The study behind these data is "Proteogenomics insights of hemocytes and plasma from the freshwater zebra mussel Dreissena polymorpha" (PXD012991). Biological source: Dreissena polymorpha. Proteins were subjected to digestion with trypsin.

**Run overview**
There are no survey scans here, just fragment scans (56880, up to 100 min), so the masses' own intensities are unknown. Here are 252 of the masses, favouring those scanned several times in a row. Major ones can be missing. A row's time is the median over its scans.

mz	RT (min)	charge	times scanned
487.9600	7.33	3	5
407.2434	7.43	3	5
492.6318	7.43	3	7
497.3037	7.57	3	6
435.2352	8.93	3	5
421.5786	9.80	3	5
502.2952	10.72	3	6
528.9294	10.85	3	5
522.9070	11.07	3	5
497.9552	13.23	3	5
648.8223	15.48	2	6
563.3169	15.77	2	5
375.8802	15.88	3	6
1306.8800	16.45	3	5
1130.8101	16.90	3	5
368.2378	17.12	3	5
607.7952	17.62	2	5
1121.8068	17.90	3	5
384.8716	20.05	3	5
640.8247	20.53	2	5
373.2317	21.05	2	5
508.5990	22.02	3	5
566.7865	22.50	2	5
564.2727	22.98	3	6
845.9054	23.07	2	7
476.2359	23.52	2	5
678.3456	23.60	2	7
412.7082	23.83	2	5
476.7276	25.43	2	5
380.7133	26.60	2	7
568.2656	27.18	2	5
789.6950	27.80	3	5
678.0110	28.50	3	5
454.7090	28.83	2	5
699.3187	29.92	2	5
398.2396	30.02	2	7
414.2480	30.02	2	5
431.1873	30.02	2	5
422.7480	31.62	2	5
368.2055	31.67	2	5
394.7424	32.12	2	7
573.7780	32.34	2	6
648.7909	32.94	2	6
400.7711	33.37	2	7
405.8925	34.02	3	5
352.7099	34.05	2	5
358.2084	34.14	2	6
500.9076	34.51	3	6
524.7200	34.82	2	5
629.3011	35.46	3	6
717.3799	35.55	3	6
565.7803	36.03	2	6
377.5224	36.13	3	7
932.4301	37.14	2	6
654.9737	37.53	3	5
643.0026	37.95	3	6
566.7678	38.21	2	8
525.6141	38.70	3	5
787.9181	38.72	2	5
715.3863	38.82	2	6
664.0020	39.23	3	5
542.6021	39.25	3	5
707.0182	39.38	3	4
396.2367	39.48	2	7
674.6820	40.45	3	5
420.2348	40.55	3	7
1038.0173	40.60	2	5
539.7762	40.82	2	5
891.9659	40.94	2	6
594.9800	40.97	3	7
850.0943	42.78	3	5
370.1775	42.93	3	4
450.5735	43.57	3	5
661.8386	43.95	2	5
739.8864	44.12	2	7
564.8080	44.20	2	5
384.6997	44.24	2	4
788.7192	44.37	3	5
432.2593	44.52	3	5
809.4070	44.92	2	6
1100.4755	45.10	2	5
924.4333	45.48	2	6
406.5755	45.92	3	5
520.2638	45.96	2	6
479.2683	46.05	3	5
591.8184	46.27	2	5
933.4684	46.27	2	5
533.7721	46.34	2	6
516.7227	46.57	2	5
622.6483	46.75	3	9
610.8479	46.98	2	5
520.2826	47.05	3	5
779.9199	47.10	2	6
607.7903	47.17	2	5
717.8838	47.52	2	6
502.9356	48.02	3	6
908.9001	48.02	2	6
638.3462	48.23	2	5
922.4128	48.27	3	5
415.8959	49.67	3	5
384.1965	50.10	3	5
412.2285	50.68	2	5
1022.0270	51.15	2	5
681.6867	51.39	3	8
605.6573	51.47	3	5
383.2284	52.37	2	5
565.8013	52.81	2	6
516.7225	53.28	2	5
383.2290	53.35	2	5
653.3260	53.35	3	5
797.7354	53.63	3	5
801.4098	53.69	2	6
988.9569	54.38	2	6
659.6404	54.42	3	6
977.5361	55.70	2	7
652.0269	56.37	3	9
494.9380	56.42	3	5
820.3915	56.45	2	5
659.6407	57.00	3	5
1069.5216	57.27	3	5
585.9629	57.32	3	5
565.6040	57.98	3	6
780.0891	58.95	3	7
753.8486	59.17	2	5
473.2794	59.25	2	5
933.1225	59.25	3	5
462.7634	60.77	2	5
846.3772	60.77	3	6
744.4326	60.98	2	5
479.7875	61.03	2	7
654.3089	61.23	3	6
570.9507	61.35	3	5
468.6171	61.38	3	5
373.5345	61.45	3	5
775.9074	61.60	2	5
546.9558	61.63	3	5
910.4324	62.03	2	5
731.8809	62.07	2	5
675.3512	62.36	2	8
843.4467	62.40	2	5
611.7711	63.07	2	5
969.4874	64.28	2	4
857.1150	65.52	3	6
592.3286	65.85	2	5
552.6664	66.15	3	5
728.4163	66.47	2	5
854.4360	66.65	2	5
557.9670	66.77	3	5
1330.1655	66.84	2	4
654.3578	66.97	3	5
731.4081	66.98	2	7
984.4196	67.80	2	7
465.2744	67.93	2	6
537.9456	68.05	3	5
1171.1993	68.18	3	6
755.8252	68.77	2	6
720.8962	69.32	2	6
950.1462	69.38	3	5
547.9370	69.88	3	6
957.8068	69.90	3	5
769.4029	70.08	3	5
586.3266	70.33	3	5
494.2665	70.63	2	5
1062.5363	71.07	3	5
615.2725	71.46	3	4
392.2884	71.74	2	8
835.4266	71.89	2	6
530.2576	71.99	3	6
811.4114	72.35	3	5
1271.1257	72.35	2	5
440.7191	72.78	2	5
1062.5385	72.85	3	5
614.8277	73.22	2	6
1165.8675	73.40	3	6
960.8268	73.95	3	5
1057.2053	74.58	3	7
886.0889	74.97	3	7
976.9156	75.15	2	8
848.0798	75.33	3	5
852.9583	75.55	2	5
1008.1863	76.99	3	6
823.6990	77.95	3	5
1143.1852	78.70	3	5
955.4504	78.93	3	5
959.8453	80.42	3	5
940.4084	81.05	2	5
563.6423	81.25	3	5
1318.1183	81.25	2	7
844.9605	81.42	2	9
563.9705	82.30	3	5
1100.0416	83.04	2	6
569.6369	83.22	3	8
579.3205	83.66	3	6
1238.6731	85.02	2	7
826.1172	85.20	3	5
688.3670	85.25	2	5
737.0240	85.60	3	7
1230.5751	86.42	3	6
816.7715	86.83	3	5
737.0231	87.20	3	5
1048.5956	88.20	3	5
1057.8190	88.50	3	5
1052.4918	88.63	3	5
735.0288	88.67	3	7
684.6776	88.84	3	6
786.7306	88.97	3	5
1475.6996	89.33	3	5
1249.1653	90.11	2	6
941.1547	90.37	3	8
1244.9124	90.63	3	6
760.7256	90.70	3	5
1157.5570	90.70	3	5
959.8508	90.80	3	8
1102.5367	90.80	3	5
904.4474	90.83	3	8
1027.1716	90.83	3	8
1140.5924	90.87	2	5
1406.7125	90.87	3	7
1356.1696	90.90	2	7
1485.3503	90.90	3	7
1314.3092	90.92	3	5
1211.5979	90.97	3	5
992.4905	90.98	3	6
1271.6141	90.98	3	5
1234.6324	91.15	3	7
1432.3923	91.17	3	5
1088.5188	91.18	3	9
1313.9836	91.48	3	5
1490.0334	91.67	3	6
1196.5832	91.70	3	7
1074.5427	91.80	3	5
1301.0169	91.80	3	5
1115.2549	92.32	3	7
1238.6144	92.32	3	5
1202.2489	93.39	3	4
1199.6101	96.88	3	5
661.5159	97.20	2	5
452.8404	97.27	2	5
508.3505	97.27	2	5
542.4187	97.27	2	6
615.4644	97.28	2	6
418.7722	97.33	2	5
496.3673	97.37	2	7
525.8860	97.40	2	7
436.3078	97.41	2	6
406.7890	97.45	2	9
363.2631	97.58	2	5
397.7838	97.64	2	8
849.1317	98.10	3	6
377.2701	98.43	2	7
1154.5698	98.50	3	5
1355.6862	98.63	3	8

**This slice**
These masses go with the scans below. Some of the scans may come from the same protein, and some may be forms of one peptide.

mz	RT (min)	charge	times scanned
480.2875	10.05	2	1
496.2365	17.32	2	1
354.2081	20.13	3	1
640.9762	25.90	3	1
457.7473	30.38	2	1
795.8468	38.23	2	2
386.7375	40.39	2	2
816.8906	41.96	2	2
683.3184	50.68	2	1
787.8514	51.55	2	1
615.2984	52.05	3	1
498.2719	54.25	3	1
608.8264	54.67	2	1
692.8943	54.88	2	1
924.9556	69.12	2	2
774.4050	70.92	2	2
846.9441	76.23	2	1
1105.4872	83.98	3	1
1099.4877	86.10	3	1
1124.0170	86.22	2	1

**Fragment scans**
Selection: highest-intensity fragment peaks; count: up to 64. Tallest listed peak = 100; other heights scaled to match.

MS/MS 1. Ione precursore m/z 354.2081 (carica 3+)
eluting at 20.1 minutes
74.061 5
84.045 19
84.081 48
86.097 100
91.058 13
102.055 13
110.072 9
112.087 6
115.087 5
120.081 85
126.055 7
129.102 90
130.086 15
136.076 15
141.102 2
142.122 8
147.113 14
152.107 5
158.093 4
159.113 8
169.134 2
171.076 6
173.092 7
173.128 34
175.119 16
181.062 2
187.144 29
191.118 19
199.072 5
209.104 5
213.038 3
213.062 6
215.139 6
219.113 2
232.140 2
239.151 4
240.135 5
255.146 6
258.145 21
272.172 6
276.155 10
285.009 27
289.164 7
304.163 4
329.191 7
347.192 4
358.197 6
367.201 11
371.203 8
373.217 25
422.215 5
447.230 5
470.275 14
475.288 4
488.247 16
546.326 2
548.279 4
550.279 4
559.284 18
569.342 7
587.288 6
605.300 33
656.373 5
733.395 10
Annotation: y1 +R = 175.119, y2 +G = 232.140, y3 +G = 289.164, y5 +GT = 447.230, y6 +T = 548.279, y7 +G = 605.300, y8 +K = 733.395, y8^2 = 367.201, b2 +LT = 215.139, y1-NH3 = 158.093, y7-H2O = 587.288, y8-H2O^2 = 358.197, a2 = 187.144, T immonium = 74.061, K-NH3 immonium = 84.081, L/I immonium = 86.097, R-NH3 immonium = 112.087
Likeliest peptide: LTLKGTGTGGR
Est. probability: 0.99

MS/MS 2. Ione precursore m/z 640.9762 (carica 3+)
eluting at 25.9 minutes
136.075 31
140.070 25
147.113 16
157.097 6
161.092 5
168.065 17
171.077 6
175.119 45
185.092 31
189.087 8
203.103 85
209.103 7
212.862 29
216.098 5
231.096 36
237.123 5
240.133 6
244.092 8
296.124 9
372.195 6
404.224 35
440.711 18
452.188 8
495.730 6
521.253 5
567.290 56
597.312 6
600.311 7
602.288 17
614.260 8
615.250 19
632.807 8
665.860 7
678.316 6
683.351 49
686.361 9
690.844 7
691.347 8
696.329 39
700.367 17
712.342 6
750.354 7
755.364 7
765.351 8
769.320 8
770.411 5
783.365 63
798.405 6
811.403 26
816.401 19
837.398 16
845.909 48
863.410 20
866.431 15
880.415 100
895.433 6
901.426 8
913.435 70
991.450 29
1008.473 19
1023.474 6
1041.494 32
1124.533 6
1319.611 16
Annotation: y1 +R = 175.119, y4 +SAA = 404.224, y5 +Y = 567.290, y6 +E = 696.329, y7 +S = 783.365, y8 +P = 880.415, y8^2 = 440.711, y9 +Q = 1008.473, y12 +PVD = 1319.611, y15^2 +TNR = 845.909, b2 +TE = 231.096, b5 +TNR = 602.288, b7 +PV = 798.405, b8 +D = 913.435, b9 +Q = 1041.494, b9^2 = 521.253, y6-H2O = 678.316, y7-H2O = 765.351, y9-NH3 = 991.450, y9-H2O^2 = 495.730, y15-NH3^2 = 837.398, y16-H2O^2 = 901.426, b8-H2O = 895.433, b9-H2O = 1023.474, a2 = 203.103, a7 = 770.411, int. PS-CO = 157.097, int. PS = 185.092, int. TN = 216.098, int. DQ = 244.092, int. TNR = 372.195, Y immonium = 136.075
Likeliest peptide: TETNRPVDQPSEYSAAR
Est. probability: 0.75

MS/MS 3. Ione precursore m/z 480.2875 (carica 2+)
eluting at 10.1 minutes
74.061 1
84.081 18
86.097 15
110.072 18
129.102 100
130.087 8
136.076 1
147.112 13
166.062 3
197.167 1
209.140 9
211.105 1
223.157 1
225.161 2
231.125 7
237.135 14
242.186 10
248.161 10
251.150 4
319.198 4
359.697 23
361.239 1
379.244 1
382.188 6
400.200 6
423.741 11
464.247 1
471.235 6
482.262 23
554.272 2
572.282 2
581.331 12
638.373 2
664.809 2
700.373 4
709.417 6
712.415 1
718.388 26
Annotation: y1 +K = 147.112, y2 +T = 248.161, y3 +A = 319.198, y4 +Y = 482.262, y5 +V = 581.331, y6 +H = 718.388, y6^2 = 359.697, y7^2 +K = 423.741, b2 +LK = 242.186, b3 +H = 379.244, b6 +VYA = 712.415, y1-H2O = 129.102, y1-NH3 = 130.087, y4-H2O = 464.247, y6-H2O = 700.373, b2-NH3 = 225.161, b3-H2O = 361.239, int. HV-CO = 209.140, int. HV = 237.135, int. HVY = 400.200, int. HVYA = 471.235, T immonium = 74.061, K-NH3 immonium = 84.081, L/I immonium = 86.097, H immonium = 110.072, Y immonium = 136.076
Likeliest peptide: LKHVYATK
Est. probability: 0.99

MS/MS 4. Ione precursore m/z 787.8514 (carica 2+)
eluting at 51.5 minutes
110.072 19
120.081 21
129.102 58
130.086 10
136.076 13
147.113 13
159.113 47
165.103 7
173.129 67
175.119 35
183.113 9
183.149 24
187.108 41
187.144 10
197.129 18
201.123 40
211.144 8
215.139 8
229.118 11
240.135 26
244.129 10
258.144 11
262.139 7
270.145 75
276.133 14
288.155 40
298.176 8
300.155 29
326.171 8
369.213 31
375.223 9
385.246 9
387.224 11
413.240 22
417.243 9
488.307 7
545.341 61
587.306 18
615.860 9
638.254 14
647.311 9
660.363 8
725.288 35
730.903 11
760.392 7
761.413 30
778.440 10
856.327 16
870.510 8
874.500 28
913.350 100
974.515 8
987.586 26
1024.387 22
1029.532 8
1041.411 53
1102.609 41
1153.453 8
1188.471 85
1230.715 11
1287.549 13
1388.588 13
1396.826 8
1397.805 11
Annotation: y1 +R = 175.119, y5 = 638.254, y6 +S = 725.288, y7 +M = 856.327, y8 +G = 913.350, y9 +Q = 1041.411, y10 +F = 1188.471, y11 +V = 1287.549, y12 +T = 1388.588, b2 +SV = 187.108, b3 +T = 288.155, b4 +V = 387.224, y9-NH3 = 1024.387, b3-H2O = 270.145, b4-H2O = 369.213, a2 = 159.113, int. VT-CO = 173.129, int. VT-H2O = 183.113, int. VT = 201.123, int. FQ = 276.133, F immonium = 120.081
Likeliest peptide: SVTVFQGMSSC[+57.0215]TDR
Est. probability: 0.99
Apparently also in the isolation window: LTEKDLLTDIREK (2+, m/z 787.44): y1 = 147.113, b2 = 215.139, y4 = 545.341, b5 = 587.306, y5 = 660.363, y6 = 761.413, y7 = 874.500, y8 = 987.586, y9 = 1102.609

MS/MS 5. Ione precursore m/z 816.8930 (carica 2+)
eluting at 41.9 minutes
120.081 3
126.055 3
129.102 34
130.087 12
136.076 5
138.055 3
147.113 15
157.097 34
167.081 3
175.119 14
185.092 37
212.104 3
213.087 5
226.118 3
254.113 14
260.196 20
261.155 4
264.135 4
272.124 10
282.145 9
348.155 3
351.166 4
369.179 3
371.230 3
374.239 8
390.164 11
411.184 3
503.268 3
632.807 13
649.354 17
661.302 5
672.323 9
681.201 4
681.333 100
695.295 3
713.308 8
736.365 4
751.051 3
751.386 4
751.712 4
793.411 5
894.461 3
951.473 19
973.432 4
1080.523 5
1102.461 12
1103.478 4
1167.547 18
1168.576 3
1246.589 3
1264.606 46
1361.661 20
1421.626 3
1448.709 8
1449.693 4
Annotation: y1 +K = 147.113, y2 +L = 260.196, y5 +PYE = 649.354, y7 +GS = 793.411, y8 +T = 894.461, y9 +G = 951.473, y10 +E = 1080.523, y11 +S = 1167.547, y12 +P = 1264.606, y12^2 = 632.807, y13 +P = 1361.661, y13^2 = 681.333, y14 +S = 1448.709, b2 +SP = 185.092, b3 +S = 272.124, b4 +P = 369.179, y1-H2O = 129.102, y1-NH3 = 130.087, y3-H2O = 371.230, y12-H2O = 1246.589, y13-H2O^2 = 672.323, b2-H2O = 167.081, b3-H2O = 254.113, b4-H2O = 351.166, a2 = 157.097, int. PSP-H2O = 264.135, int. PSP = 282.145, int. SPY = 348.155, int. PYE = 390.164, Y immonium = 136.076
Likeliest peptide: SPSPPSEGTGSPYELK
Est. probability: 0.99

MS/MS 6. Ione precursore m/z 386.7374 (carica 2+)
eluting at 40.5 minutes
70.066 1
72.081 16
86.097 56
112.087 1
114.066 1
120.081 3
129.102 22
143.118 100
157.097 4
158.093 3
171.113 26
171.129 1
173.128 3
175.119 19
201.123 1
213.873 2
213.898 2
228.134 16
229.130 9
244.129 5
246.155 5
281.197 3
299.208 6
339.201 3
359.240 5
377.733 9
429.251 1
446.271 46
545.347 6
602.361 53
Annotation: y1 +R = 175.119, y2 +A = 246.155, y3 +I = 359.240, y4 +S = 446.271, y6 +GV = 602.361, b2 +GL = 171.113, b3 +G = 228.134, y1-NH3 = 158.093, y2-NH3 = 229.130, a2 = 143.118, precursor-H2O^2 = 377.733, int. GV-CO = 129.102, int. GV = 157.097, int. SI-CO = 173.128, int. SI = 201.123, int. GVS = 244.129, V immonium = 72.081, L/I immonium = 86.097, R-NH3 immonium = 112.087
Likeliest peptide: GLGVSIAR
Est. probability: 0.99

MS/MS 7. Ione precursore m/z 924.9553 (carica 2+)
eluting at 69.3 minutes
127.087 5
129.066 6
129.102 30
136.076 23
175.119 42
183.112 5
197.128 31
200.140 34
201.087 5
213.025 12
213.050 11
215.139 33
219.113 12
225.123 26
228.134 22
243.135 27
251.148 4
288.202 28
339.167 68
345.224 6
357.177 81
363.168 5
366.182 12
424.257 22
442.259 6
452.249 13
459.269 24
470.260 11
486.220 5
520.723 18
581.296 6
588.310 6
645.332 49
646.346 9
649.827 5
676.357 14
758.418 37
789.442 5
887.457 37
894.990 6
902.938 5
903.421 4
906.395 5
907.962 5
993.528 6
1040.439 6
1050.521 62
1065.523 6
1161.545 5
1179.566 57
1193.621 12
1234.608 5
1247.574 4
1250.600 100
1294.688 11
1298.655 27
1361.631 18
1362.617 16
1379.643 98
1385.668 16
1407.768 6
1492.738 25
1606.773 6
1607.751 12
Annotation: y1 +R = 175.119, y2 +I = 288.202, y3 +G = 345.224, y4 +N = 459.269, y5 +E = 588.310, y6 +G = 645.332, y7 +I = 758.418, y8 +E = 887.457, y9 +Y = 1050.521, y10 +E = 1179.566, y11 +A = 1250.600, y12 +E = 1379.643, y13 +I = 1492.738, y14 +N = 1606.773, b2 +EI = 243.135, b3 +N = 357.177, b4 +I = 470.260, y10-H2O = 1161.545, y12-H2O = 1361.631, y12-NH3 = 1362.617, b2-H2O = 225.123, b3-H2O = 339.167, b4-H2O = 452.249, b5-H2O = 581.296, a2 = 215.139, int. IN-CO = 200.140, int. EA = 201.087, int. IN = 228.134, Y immonium = 136.076
Likeliest peptide: EINIEAEYEIGENGIR
Est. probability: 0.99

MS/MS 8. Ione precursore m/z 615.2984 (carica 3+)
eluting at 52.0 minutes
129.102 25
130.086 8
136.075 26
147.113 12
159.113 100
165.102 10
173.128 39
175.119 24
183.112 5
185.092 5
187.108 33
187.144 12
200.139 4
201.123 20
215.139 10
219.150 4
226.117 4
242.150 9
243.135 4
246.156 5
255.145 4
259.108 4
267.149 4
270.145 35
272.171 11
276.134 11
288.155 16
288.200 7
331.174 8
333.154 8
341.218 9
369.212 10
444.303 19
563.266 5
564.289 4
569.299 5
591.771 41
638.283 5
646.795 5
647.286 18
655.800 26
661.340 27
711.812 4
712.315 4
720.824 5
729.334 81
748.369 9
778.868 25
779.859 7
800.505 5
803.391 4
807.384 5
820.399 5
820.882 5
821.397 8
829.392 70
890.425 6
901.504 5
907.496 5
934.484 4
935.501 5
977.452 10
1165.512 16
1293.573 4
Against scan 4, the neutral mass is about 269.19 Da heavier. Shared peaks include scan 4's b2, b3 and y1.
Annotation: y1 +R = 175.119, y2 +L = 288.200, y3 +R = 444.303, y9^2 = 563.266, y10^2 +G = 591.771, y11^2 +Q = 655.800, y12^2 +F = 729.334, y13^2 +V = 778.868, y14^2 +T = 829.392, b2 +SV = 187.108, b3 +T = 288.155, y8-NH3 = 977.452, y10-NH3 = 1165.512, y11-NH3 = 1293.573, y11-H2O^2 = 646.795, y11-NH3^2 = 647.286, y12-NH3^2 = 720.824, y14-NH3^2 = 820.882, b3-H2O = 270.145, b4-H2O = 369.212, a2 = 159.113, int. VT-CO = 173.128, int. VT-H2O = 183.112, int. VT = 201.123, int. FQ = 276.134, int. FQG = 333.154
Likeliest peptide: SVTVFQGMSSC[+57.0215]TDRLR
Est. probability: 0.99

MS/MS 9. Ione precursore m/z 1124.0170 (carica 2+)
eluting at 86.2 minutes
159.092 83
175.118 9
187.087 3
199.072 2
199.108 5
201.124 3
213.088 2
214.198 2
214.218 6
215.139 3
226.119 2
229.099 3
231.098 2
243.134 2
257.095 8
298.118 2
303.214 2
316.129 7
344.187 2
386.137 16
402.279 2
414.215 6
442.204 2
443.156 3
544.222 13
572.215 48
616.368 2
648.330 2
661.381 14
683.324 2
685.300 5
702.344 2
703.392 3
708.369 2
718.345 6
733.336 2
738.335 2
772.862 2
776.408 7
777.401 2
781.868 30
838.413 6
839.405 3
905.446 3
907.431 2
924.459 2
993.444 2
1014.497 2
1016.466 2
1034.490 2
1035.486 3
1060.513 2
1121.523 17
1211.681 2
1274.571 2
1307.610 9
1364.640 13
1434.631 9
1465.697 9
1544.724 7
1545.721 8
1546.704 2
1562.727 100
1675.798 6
Annotation: y2 +RK = 303.214, y3 +V = 402.279, y5 +C[+57.0215]V = 661.381, y6 +D = 776.408, y7 +E = 905.446, y8 +E = 1034.490, y9 +S = 1121.523, y10 +W = 1307.610, y11 +G = 1364.640, y12^2 +T = 733.336, y13 +P = 1562.727, y13^2 = 781.868, y14 +L = 1675.798, y14^2 = 838.413, b2 +C[+39.9949]L = 257.095, b3 +E = 386.137, b4 +W = 572.215, b5 +L = 685.300, y8-H2O = 1016.466, y13-H2O = 1544.724, y13-NH3 = 1545.721, y13-H2O^2 = 772.862, a2 = 229.099, a4 = 544.222, int. PT = 199.108, int. LE-CO = 215.139, int. LE = 243.134, int. EW-H2O = 298.118, int. EW = 316.129, int. PTGW = 442.204, W immonium = 159.092, y8 M+1 = 1035.486
Likeliest peptide: C[+39.9949]LEWLPTGWSEEDC[+57.0215]VVRK
Est. probability: 0.75

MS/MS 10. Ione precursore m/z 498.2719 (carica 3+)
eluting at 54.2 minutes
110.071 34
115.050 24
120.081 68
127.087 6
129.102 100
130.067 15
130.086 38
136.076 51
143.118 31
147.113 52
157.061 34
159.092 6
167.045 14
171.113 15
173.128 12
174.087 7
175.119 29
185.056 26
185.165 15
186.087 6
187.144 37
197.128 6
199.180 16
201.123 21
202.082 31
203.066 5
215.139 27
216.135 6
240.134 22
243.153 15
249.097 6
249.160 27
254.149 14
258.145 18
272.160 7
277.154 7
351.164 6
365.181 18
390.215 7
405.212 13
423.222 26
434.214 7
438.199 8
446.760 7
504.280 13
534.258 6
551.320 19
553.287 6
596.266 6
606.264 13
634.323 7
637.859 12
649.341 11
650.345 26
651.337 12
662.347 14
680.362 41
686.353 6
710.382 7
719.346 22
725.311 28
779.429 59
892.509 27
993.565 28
Annotation: y1 +K = 147.113, y3 +FE = 423.222, y4 +K = 551.320, y5 +E = 680.362, y6 +V = 779.429, y6^2 = 390.215, y7 +L = 892.509, y7^2 = 446.760, y8 +T = 993.565, b2 +SN = 202.082, y1-H2O = 129.102, y1-NH3 = 130.086, y2-H2O = 258.145, y2-NH3^2 = 130.067, y3-H2O = 405.212, y5-H2O = 662.347, y11-NH3^2 = 637.859, b2-NH3 = 185.056, a2 = 174.087, int. GLT-H2O = 254.149, int. GLT = 272.160, int. VEKF = 504.280, int. EKFE = 534.258, F immonium = 120.081
Likeliest peptide: SNQGLTLVEKFEK
Est. probability: 0.99

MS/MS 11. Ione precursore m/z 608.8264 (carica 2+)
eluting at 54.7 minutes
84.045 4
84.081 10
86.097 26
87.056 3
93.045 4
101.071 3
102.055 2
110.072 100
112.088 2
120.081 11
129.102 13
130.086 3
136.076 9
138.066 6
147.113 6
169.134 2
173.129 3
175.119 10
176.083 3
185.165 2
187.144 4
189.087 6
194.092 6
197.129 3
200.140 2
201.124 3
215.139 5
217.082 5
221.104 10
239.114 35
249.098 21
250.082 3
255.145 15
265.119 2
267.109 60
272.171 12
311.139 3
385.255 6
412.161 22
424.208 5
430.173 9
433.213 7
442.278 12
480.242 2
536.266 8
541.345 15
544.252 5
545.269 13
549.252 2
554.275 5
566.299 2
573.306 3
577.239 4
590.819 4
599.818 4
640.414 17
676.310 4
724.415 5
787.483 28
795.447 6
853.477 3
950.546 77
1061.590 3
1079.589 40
Annotation: y1 +R = 175.119, y2 +P = 272.171, y3 +I = 385.255, y4 +G = 442.278, y5 +V = 541.345, y6 +V = 640.414, y7 +F = 787.483, y8 +Y = 950.546, y9 +E = 1079.589, b2 +HE = 267.109, b3 +Y = 430.173, b4 +F = 577.239, b5 +V = 676.310, y2-NH3 = 255.145, b2-H2O = 249.098, b3-H2O = 412.161, a2 = 239.114, precursor-H2O^2 = 599.818, int. YF = 311.139, E-H2O immonium = 84.045, L/I immonium = 86.097, E immonium = 102.055, H immonium = 110.072, R-NH3 immonium = 112.088, F immonium = 120.081, Y immonium = 136.076
Likeliest peptide: HEYFVVGIPR
Est. probability: 0.99

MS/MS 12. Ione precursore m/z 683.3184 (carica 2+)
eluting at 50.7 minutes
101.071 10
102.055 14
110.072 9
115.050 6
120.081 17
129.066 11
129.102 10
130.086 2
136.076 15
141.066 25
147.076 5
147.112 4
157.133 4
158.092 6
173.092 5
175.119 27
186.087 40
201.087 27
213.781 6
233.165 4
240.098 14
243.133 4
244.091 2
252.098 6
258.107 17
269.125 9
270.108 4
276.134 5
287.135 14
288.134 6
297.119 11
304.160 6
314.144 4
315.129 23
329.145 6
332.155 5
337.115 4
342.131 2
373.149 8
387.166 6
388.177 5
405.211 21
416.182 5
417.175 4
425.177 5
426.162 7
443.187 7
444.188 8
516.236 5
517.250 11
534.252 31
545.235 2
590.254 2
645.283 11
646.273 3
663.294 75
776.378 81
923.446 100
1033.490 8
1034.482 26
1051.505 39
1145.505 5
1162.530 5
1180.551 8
Annotation: -
Likeliest peptide: none found

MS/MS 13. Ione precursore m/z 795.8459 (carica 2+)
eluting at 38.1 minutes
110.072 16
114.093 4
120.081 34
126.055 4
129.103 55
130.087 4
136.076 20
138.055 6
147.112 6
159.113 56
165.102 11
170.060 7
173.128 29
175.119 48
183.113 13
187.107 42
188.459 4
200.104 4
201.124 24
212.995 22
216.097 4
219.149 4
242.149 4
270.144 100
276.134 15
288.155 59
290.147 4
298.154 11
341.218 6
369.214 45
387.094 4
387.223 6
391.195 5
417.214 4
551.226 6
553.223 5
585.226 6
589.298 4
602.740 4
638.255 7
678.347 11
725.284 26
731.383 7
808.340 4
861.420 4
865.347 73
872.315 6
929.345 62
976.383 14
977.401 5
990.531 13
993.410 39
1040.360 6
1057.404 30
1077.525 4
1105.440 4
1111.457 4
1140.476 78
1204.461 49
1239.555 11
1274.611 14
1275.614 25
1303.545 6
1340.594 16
Against scan 4, the neutral mass is about 15.99 Da heavier. Recurring here: that scan's b2, b3, b4, y1, y5 and y6. Moved by the same mass: scan 4's y7 to 872.315, y8 to 929.345, y9 to 1057.404, y10 to 1204.461, y11 to 1303.545.
Annotation: y1 +R = 175.119, y2 +D = 290.147, y3 +T = 391.195, y4 +C[+57.0215] = 551.226, y5 +S = 638.255, y6 +S = 725.284, y7 +M[+15.9949] = 872.315, y8 +G = 929.345, y9 +Q = 1057.404, y10 +F = 1204.461, y10^2 = 602.740, y11 +V = 1303.545, b2 +SV = 187.107, b3 +T = 288.155, b4 +V = 387.223, y8-CH4SO = 865.347, y9-CH4SO = 993.410, y10-CH4SO = 1140.476, y12-CH4SO = 1340.594, b3-H2O = 270.144, b4-H2O = 369.214, a2 = 159.113, int. VT-CO = 173.128, int. VT-H2O = 183.113, int. VT = 201.124, int. FQ = 276.134, F immonium = 120.081
Likeliest peptide: SVTVFQGM[+15.9949]SSC[+57.0215]TDR
Est. probability: 0.99

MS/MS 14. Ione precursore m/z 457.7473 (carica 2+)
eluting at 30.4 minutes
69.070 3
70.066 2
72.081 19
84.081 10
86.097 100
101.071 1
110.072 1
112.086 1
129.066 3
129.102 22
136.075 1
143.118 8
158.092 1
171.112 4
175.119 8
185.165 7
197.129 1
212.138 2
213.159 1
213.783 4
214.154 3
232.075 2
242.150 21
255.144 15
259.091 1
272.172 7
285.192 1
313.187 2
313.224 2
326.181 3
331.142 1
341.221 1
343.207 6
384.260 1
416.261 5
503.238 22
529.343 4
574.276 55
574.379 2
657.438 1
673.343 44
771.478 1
Annotation: y1 +R = 175.119, y2 +P = 272.172, y3 +A = 343.207, y4 +C[+57.0215] = 503.238, y5 +A = 574.276, y6 +V = 673.343, b2 +AG = 129.066, b3 +I = 242.150, b4 +V = 341.221, y1-NH3 = 158.092, y2-NH3 = 255.144, y3-NH3 = 326.181, a2 = 101.071, a3 = 214.154, a4 = 313.224, int. GI-CO = 143.118, int. GI = 171.112, int. IV-CO = 185.165, int. IV = 213.159, int. AC[+57.0215] = 232.075, int. VAC[+57.0215] = 331.142, P immonium = 70.066, V immonium = 72.081, L/I immonium = 86.097, R-NH3 immonium = 112.086
Likeliest peptide: AGIVAC[+57.0215]APR
Est. probability: 0.99

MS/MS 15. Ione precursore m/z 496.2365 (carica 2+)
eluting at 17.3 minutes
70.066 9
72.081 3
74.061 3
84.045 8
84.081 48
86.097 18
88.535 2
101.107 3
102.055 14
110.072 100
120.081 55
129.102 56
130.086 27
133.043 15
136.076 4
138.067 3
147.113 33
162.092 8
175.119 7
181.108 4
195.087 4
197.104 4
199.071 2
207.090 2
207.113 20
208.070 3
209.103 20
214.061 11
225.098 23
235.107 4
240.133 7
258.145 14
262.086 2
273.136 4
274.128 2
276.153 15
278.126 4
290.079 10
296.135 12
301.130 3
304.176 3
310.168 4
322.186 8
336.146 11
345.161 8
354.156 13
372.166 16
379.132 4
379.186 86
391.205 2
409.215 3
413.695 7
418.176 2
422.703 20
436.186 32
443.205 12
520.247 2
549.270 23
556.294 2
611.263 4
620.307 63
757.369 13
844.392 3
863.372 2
Annotation: y1 +K = 147.113, y2 +E = 276.153, y3 +C[+57.0215] = 436.186, y4 +I = 549.270, y5 +A = 620.307, y6 +H = 757.369, y6^2 = 379.186, y7 +S = 844.392, y7^2 = 422.703, b2 +FS = 235.107, b3 +H = 372.166, b4 +A = 443.205, b5 +I = 556.294, y1-H2O = 129.102, y1-NH3 = 130.086, y2-H2O = 258.145, y3-H2O = 418.176, y7-H2O^2 = 413.695, b3-H2O = 354.156, a2 = 207.113, int. HA-CO = 181.108, int. SH-CO = 197.104, int. HA = 209.103, int. SH = 225.098, int. C[+57.0215]E-CO = 262.086, int. SHA-H2O = 278.126, int. C[+57.0215]E = 290.079, int. SHA = 296.135, int. HAI = 322.186, int. AIC[+57.0215] = 345.161, E-H2O immonium = 84.045, K-NH3 immonium = 84.081, L/I immonium = 86.097, K immonium = 101.107, E immonium = 102.055, H immonium = 110.072, F immonium = 120.081, C(cam) immonium = 133.043
Likeliest peptide: FSHAIC[+57.0215]EK
Est. probability: 0.99

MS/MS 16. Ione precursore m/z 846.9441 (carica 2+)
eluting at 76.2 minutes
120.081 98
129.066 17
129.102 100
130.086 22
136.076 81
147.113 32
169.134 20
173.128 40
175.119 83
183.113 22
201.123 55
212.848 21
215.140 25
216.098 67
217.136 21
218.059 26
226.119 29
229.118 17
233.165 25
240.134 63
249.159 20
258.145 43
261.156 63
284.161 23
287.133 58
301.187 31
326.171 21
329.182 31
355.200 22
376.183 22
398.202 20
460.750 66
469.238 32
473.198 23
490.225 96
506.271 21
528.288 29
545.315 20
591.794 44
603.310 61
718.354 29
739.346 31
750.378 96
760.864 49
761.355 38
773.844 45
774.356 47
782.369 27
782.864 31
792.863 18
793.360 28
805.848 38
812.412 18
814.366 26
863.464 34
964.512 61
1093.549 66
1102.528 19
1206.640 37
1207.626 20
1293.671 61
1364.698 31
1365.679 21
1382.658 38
Annotation: y1 +K = 147.113, y2 +N = 261.156, y3 +D = 376.183, y4 +N = 490.225, y5 +I = 603.310, y6 +F = 750.378, y7 +I = 863.464, y8 +T = 964.512, y9 +E = 1093.549, y10 +L = 1206.640, y11 +S = 1293.671, y12 +A = 1364.698, b2 +LS = 201.123, b3 +G = 258.145, b4 +A = 329.182, y1-H2O = 129.102, y1-NH3 = 130.086, y4-NH3 = 473.198, b2-H2O = 183.113, b3-H2O = 240.134, b6-H2O = 469.238, b9-H2O = 812.412, a2 = 173.128, a4 = 301.187, int. GA = 129.066, int. TI = 215.140, int. SGA = 216.098, int. SGAA = 287.133, F immonium = 120.081
Likeliest peptide: LSGAASLETIFINDNK
Est. probability: 0.99

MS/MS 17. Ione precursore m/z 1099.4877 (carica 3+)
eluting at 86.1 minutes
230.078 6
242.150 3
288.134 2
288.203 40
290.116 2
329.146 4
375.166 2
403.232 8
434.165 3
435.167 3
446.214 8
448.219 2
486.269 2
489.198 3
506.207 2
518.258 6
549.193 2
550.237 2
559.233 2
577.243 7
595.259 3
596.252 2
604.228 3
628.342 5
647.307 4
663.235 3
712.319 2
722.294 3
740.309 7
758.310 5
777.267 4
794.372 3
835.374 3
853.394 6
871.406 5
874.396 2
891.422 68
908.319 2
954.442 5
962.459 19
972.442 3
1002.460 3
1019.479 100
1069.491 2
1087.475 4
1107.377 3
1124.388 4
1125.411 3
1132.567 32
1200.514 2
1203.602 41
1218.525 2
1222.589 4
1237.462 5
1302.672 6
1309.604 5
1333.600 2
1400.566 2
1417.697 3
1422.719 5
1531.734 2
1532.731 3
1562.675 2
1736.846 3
Annotation: y2 +LR = 288.203, y3 +D = 403.232, y4 +D = 518.258, y5 +E = 647.307, y6 +F = 794.372, y7 +P = 891.422, y7^2 = 446.214, y8 +A = 962.459, y9 +G = 1019.479, y10 +I = 1132.567, y11 +A = 1203.602, y12 +V = 1302.672, y13 +D = 1417.697, y14 +N = 1531.734, b6 = 595.259, b7 +Y = 758.310, b8 +L = 871.406, b9 +T = 972.442, b10 +D = 1087.475, b11 +M = 1218.525, y7-NH3 = 874.396, y9-NH3 = 1002.460, b3-H2O = 288.134, b4-H2O = 375.166, b5-H2O = 506.207, b6-H2O = 577.243, b7-H2O = 740.309, b8-H2O = 853.394, b9-H2O = 954.442, b11-H2O = 1200.514, int. ND = 230.078, int. AIG = 242.150, int. SMA = 290.116, int. NDV = 329.146, int. NDGF = 434.165, int. PFED = 489.198, int. PFEDD = 604.228, y14 M+1 = 1532.731
Likeliest peptide: FGTSMAYLTDMNNDGFNDVAIGAPFEDDLR
Est. probability: 0.99

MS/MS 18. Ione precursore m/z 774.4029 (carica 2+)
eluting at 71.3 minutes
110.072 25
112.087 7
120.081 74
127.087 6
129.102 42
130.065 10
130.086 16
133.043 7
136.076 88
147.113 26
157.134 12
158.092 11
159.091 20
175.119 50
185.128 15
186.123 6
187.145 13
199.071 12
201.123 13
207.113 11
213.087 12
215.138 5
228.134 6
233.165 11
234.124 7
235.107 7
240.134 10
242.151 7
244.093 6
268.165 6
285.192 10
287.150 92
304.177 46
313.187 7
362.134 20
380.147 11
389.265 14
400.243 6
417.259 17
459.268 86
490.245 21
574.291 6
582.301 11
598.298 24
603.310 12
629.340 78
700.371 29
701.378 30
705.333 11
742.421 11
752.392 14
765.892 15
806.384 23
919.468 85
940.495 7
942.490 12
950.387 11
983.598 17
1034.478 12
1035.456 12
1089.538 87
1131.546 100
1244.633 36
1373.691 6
Annotation: y1 +R = 175.119, y4 +ING = 459.268, y5 +D = 574.291, y6 +M = 705.333, y7 +T = 806.384, y8 +I = 919.468, y10 +PD = 1131.546, y11 +I = 1244.633, b2 +FR = 304.177, b3 +I = 417.259, b5 +PD = 629.340, b6 +I = 742.421, b9 +TMD = 1089.538, b12 +ING = 1373.691, y1-NH3 = 158.092, b2-NH3 = 287.150, a3 = 389.265, precursor-NH3^2 = 765.892, int. IT-CO = 187.145, int. PD = 213.087, int. IT = 215.138, int. IN = 228.134, R-NH3 immonium = 112.087, F immonium = 120.081
Likeliest peptide: FRIPDITMDINGR
Est. probability: 0.99

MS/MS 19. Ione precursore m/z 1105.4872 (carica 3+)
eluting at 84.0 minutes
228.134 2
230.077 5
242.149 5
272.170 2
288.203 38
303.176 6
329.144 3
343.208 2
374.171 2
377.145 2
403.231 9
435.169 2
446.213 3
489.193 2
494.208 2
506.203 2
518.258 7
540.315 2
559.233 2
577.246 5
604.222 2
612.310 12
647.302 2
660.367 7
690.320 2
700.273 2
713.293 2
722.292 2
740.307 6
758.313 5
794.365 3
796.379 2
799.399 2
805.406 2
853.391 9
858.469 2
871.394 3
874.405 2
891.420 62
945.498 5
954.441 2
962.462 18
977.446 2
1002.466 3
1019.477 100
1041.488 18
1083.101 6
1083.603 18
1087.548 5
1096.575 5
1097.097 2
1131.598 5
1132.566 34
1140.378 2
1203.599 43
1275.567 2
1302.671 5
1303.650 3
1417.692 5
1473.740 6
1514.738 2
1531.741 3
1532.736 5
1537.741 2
Annotation: y2 +LR = 288.203, y3 +D = 403.231, y4 +D = 518.258, y5 +E = 647.302, y6 +F = 794.365, y7 +P = 891.420, y7^2 = 446.213, y8 +A = 962.462, y9 +G = 1019.477, y10 +I = 1132.566, y11 +A = 1203.599, y12 +V = 1302.671, y13 +D = 1417.692, y14 +N = 1531.741, b7 = 758.313, b8 +L = 871.394, y7-NH3 = 874.405, y9-NH3 = 1002.466, b5-H2O = 506.203, b6-H2O = 577.246, b7-H2O = 740.307, b8-H2O = 853.391, b9-H2O = 954.441, int. ND = 230.077, int. AIG = 242.149, int. NDV = 329.144, int. PFE = 374.171, int. FND = 377.145, int. PFEDD = 604.222, y14 M+1 = 1532.736
Likeliest peptide: FGTSMAYLTDM[+15.9949]NNDGFNDVAIGAPFEDDLR as its M+2 isotope
Est. probability: 0.60
Competing matches: FGTSMAYLTDM[+15.9949]NN[+0.9840]DGFNDVAIGAPFEDDLR as its M+1 isotope [0.15]; FGTSMAYLTDM[+15.9949]N[+0.9840]NDGFNDVAIGAPFEDDLR as its M+1 isotope [0.15]; FGTSMAYLTDM[+15.9949]NNDGFN[+0.9840]DVAIGAPFEDDLR as its M+1 isotope [0.10]
A deamidated peptide is hard to tell from a heavier isotope of the unmodified one.

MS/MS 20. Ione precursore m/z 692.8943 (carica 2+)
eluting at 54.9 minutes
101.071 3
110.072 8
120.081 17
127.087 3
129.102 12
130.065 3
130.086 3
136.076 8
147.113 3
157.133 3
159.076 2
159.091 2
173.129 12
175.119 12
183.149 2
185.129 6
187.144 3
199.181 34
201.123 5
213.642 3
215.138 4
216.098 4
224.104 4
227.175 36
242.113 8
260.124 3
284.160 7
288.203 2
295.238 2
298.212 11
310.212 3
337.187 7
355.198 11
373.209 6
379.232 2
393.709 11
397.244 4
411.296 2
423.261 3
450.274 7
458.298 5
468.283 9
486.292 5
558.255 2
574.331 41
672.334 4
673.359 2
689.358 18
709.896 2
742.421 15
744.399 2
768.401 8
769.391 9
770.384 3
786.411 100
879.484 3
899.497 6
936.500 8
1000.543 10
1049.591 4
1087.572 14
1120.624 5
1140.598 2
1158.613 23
Annotation: y1 +R = 175.119, y2 +L = 288.203, y5 +GQT = 574.331, y6 +N[+0.9840] = 689.358, y7 +P = 786.411, y7^2 = 393.709, y8 +L = 899.497, y9 +T = 1000.543, y10 +S = 1087.572, y11 +A = 1158.613, b2 +IL = 227.175, b3 +A = 298.212, b5 +ST = 486.292, y6-NH3 = 672.334, y7-H2O = 768.401, y7-NH3 = 769.391, y11-H2O = 1140.598, b5-H2O = 468.283, a2 = 199.181, a5 = 458.298, int. LA-CO = 157.133, int. AS = 159.076, int. LA = 185.129, int. TL-CO = 187.144, int. TL = 215.138, int. AST-H2O = 242.113, int. AST = 260.124, int. LAST = 373.209, Q immonium = 101.071
Likeliest peptide: ILASTLPN[+0.9840]GQTLR
Est. probability: 0.98

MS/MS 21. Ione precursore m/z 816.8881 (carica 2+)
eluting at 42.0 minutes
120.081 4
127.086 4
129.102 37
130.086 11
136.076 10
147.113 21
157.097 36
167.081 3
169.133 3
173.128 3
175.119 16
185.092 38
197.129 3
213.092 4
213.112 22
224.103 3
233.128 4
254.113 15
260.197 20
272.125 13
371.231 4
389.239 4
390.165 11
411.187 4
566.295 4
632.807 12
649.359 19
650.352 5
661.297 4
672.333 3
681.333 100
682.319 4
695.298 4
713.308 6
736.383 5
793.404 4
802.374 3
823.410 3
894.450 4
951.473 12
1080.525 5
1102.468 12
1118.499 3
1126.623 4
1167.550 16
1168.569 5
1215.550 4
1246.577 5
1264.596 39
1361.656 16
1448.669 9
Same precursor as scan 5 and at about the same time. Recurring here: scan 5's y8, y9, y10, y11, y12, y12^2, y13 and y13^2.
Annotation: y1 +K = 147.113, y2 +L = 260.197, y3 +E = 389.239, y5 +PY = 649.359, y6 +S = 736.383, y7 +G = 793.404, y8 +T = 894.450, y9 +G = 951.473, y10 +E = 1080.525, y11 +S = 1167.550, y12 +P = 1264.596, y12^2 = 632.807, y13 +P = 1361.656, y13^2 = 681.333, y14 +S = 1448.669, b2 +SP = 185.092, b3 +S = 272.125, y1-H2O = 129.102, y1-NH3 = 130.086, y3-H2O = 371.231, y12-H2O = 1246.577, y13-H2O^2 = 672.333, b2-H2O = 167.081, b3-H2O = 254.113, a2 = 157.097, int. PYE = 390.165, int. PPSE = 411.187, Y immonium = 136.076
Likeliest peptide: SPSPPSEGTGSPYELK
Est. probability: 0.99

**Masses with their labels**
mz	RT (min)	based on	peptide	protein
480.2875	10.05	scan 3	LKHVYATK	Integrin alpha-2 domain-containing protein (A0A9D4C2H5)
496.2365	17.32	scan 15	FSHAIC[+57.0215]EK	Integrin alpha-2 domain-containing protein (A0A9D4C2H5)
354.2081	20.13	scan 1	LTLKGTGTGGR	Integrin alpha-2 domain-containing protein (A0A9D4C2H5)
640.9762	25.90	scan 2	TETNRPVDQPSEYSAAR (uncertain)	-
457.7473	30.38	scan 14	AGIVAC[+57.0215]APR	Integrin alpha-2 domain-containing protein (A0A9D4C2H5)
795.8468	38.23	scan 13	SVTVFQGM[+15.9949]SSC[+57.0215]TDR	Integrin alpha-2 domain-containing protein (A0A9D4C2H5)
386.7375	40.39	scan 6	GLGVSIAR	Integrin alpha-2 domain-containing protein (A0A9D4C2H5)
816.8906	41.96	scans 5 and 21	SPSPPSEGTGSPYELK	Integrin alpha-2 domain-containing protein (A0A9D4C2H5)
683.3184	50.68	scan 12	unlabelled	-
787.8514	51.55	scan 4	SVTVFQGMSSC[+57.0215]TDR	Integrin alpha-2 domain-containing protein (A0A9D4C2H5)
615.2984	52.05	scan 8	SVTVFQGMSSC[+57.0215]TDRLR	Integrin alpha-2 domain-containing protein (A0A9D4C2H5)
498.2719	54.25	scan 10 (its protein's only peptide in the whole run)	SNQGLTLVEKFEK	Uncharacterized protein (A0A9D4FBV3) (rests on one peptide)
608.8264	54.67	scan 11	HEYFVVGIPR	Integrin alpha-2 domain-containing protein (A0A9D4C2H5)
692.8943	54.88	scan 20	ILASTLPN[+0.9840]GQTLR	Integrin alpha-2 domain-containing protein (A0A9D4C2H5)
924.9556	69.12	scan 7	EINIEAEYEIGENGIR	Integrin alpha-2 domain-containing protein (A0A9D4C2H5)
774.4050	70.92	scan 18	FRIPDITMDINGR	Integrin alpha-2 domain-containing protein (A0A9D4C2H5)
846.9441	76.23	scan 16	LSGAASLETIFINDNK	Integrin alpha-2 domain-containing protein (A0A9D4C2H5)
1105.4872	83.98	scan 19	FGTSMAYLTDM[+15.9949]NNDGFNDVAIGAPFEDDLR as its M+2 isotope (uncertain)	Integrin alpha-2 domain-containing protein (A0A9D4C2H5)
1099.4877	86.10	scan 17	FGTSMAYLTDMNNDGFNDVAIGAPFEDDLR	Integrin alpha-2 domain-containing protein (A0A9D4C2H5)
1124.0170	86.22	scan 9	C[+39.9949]LEWLPTGWSEEDC[+57.0215]VVRK (uncertain)	C-type lectin domain-containing protein (A0A9D4GPR0), if the peptide is right

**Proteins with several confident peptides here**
- Scans 1, 3, 4, 5, 6, 7, 8, 11, 13, 14, 15, 16, 17, 18, 19, 20 and 21: 14 peptides of Integrin alpha-2 domain-containing protein (DPMN_058602, A0A9D4C2H5). These scans cover residues 15-23, 153-162, 259-299, 320-340, 400-407, 440-455, 467-482, 686-709, 771-783 and 935-950 of its 972 residues.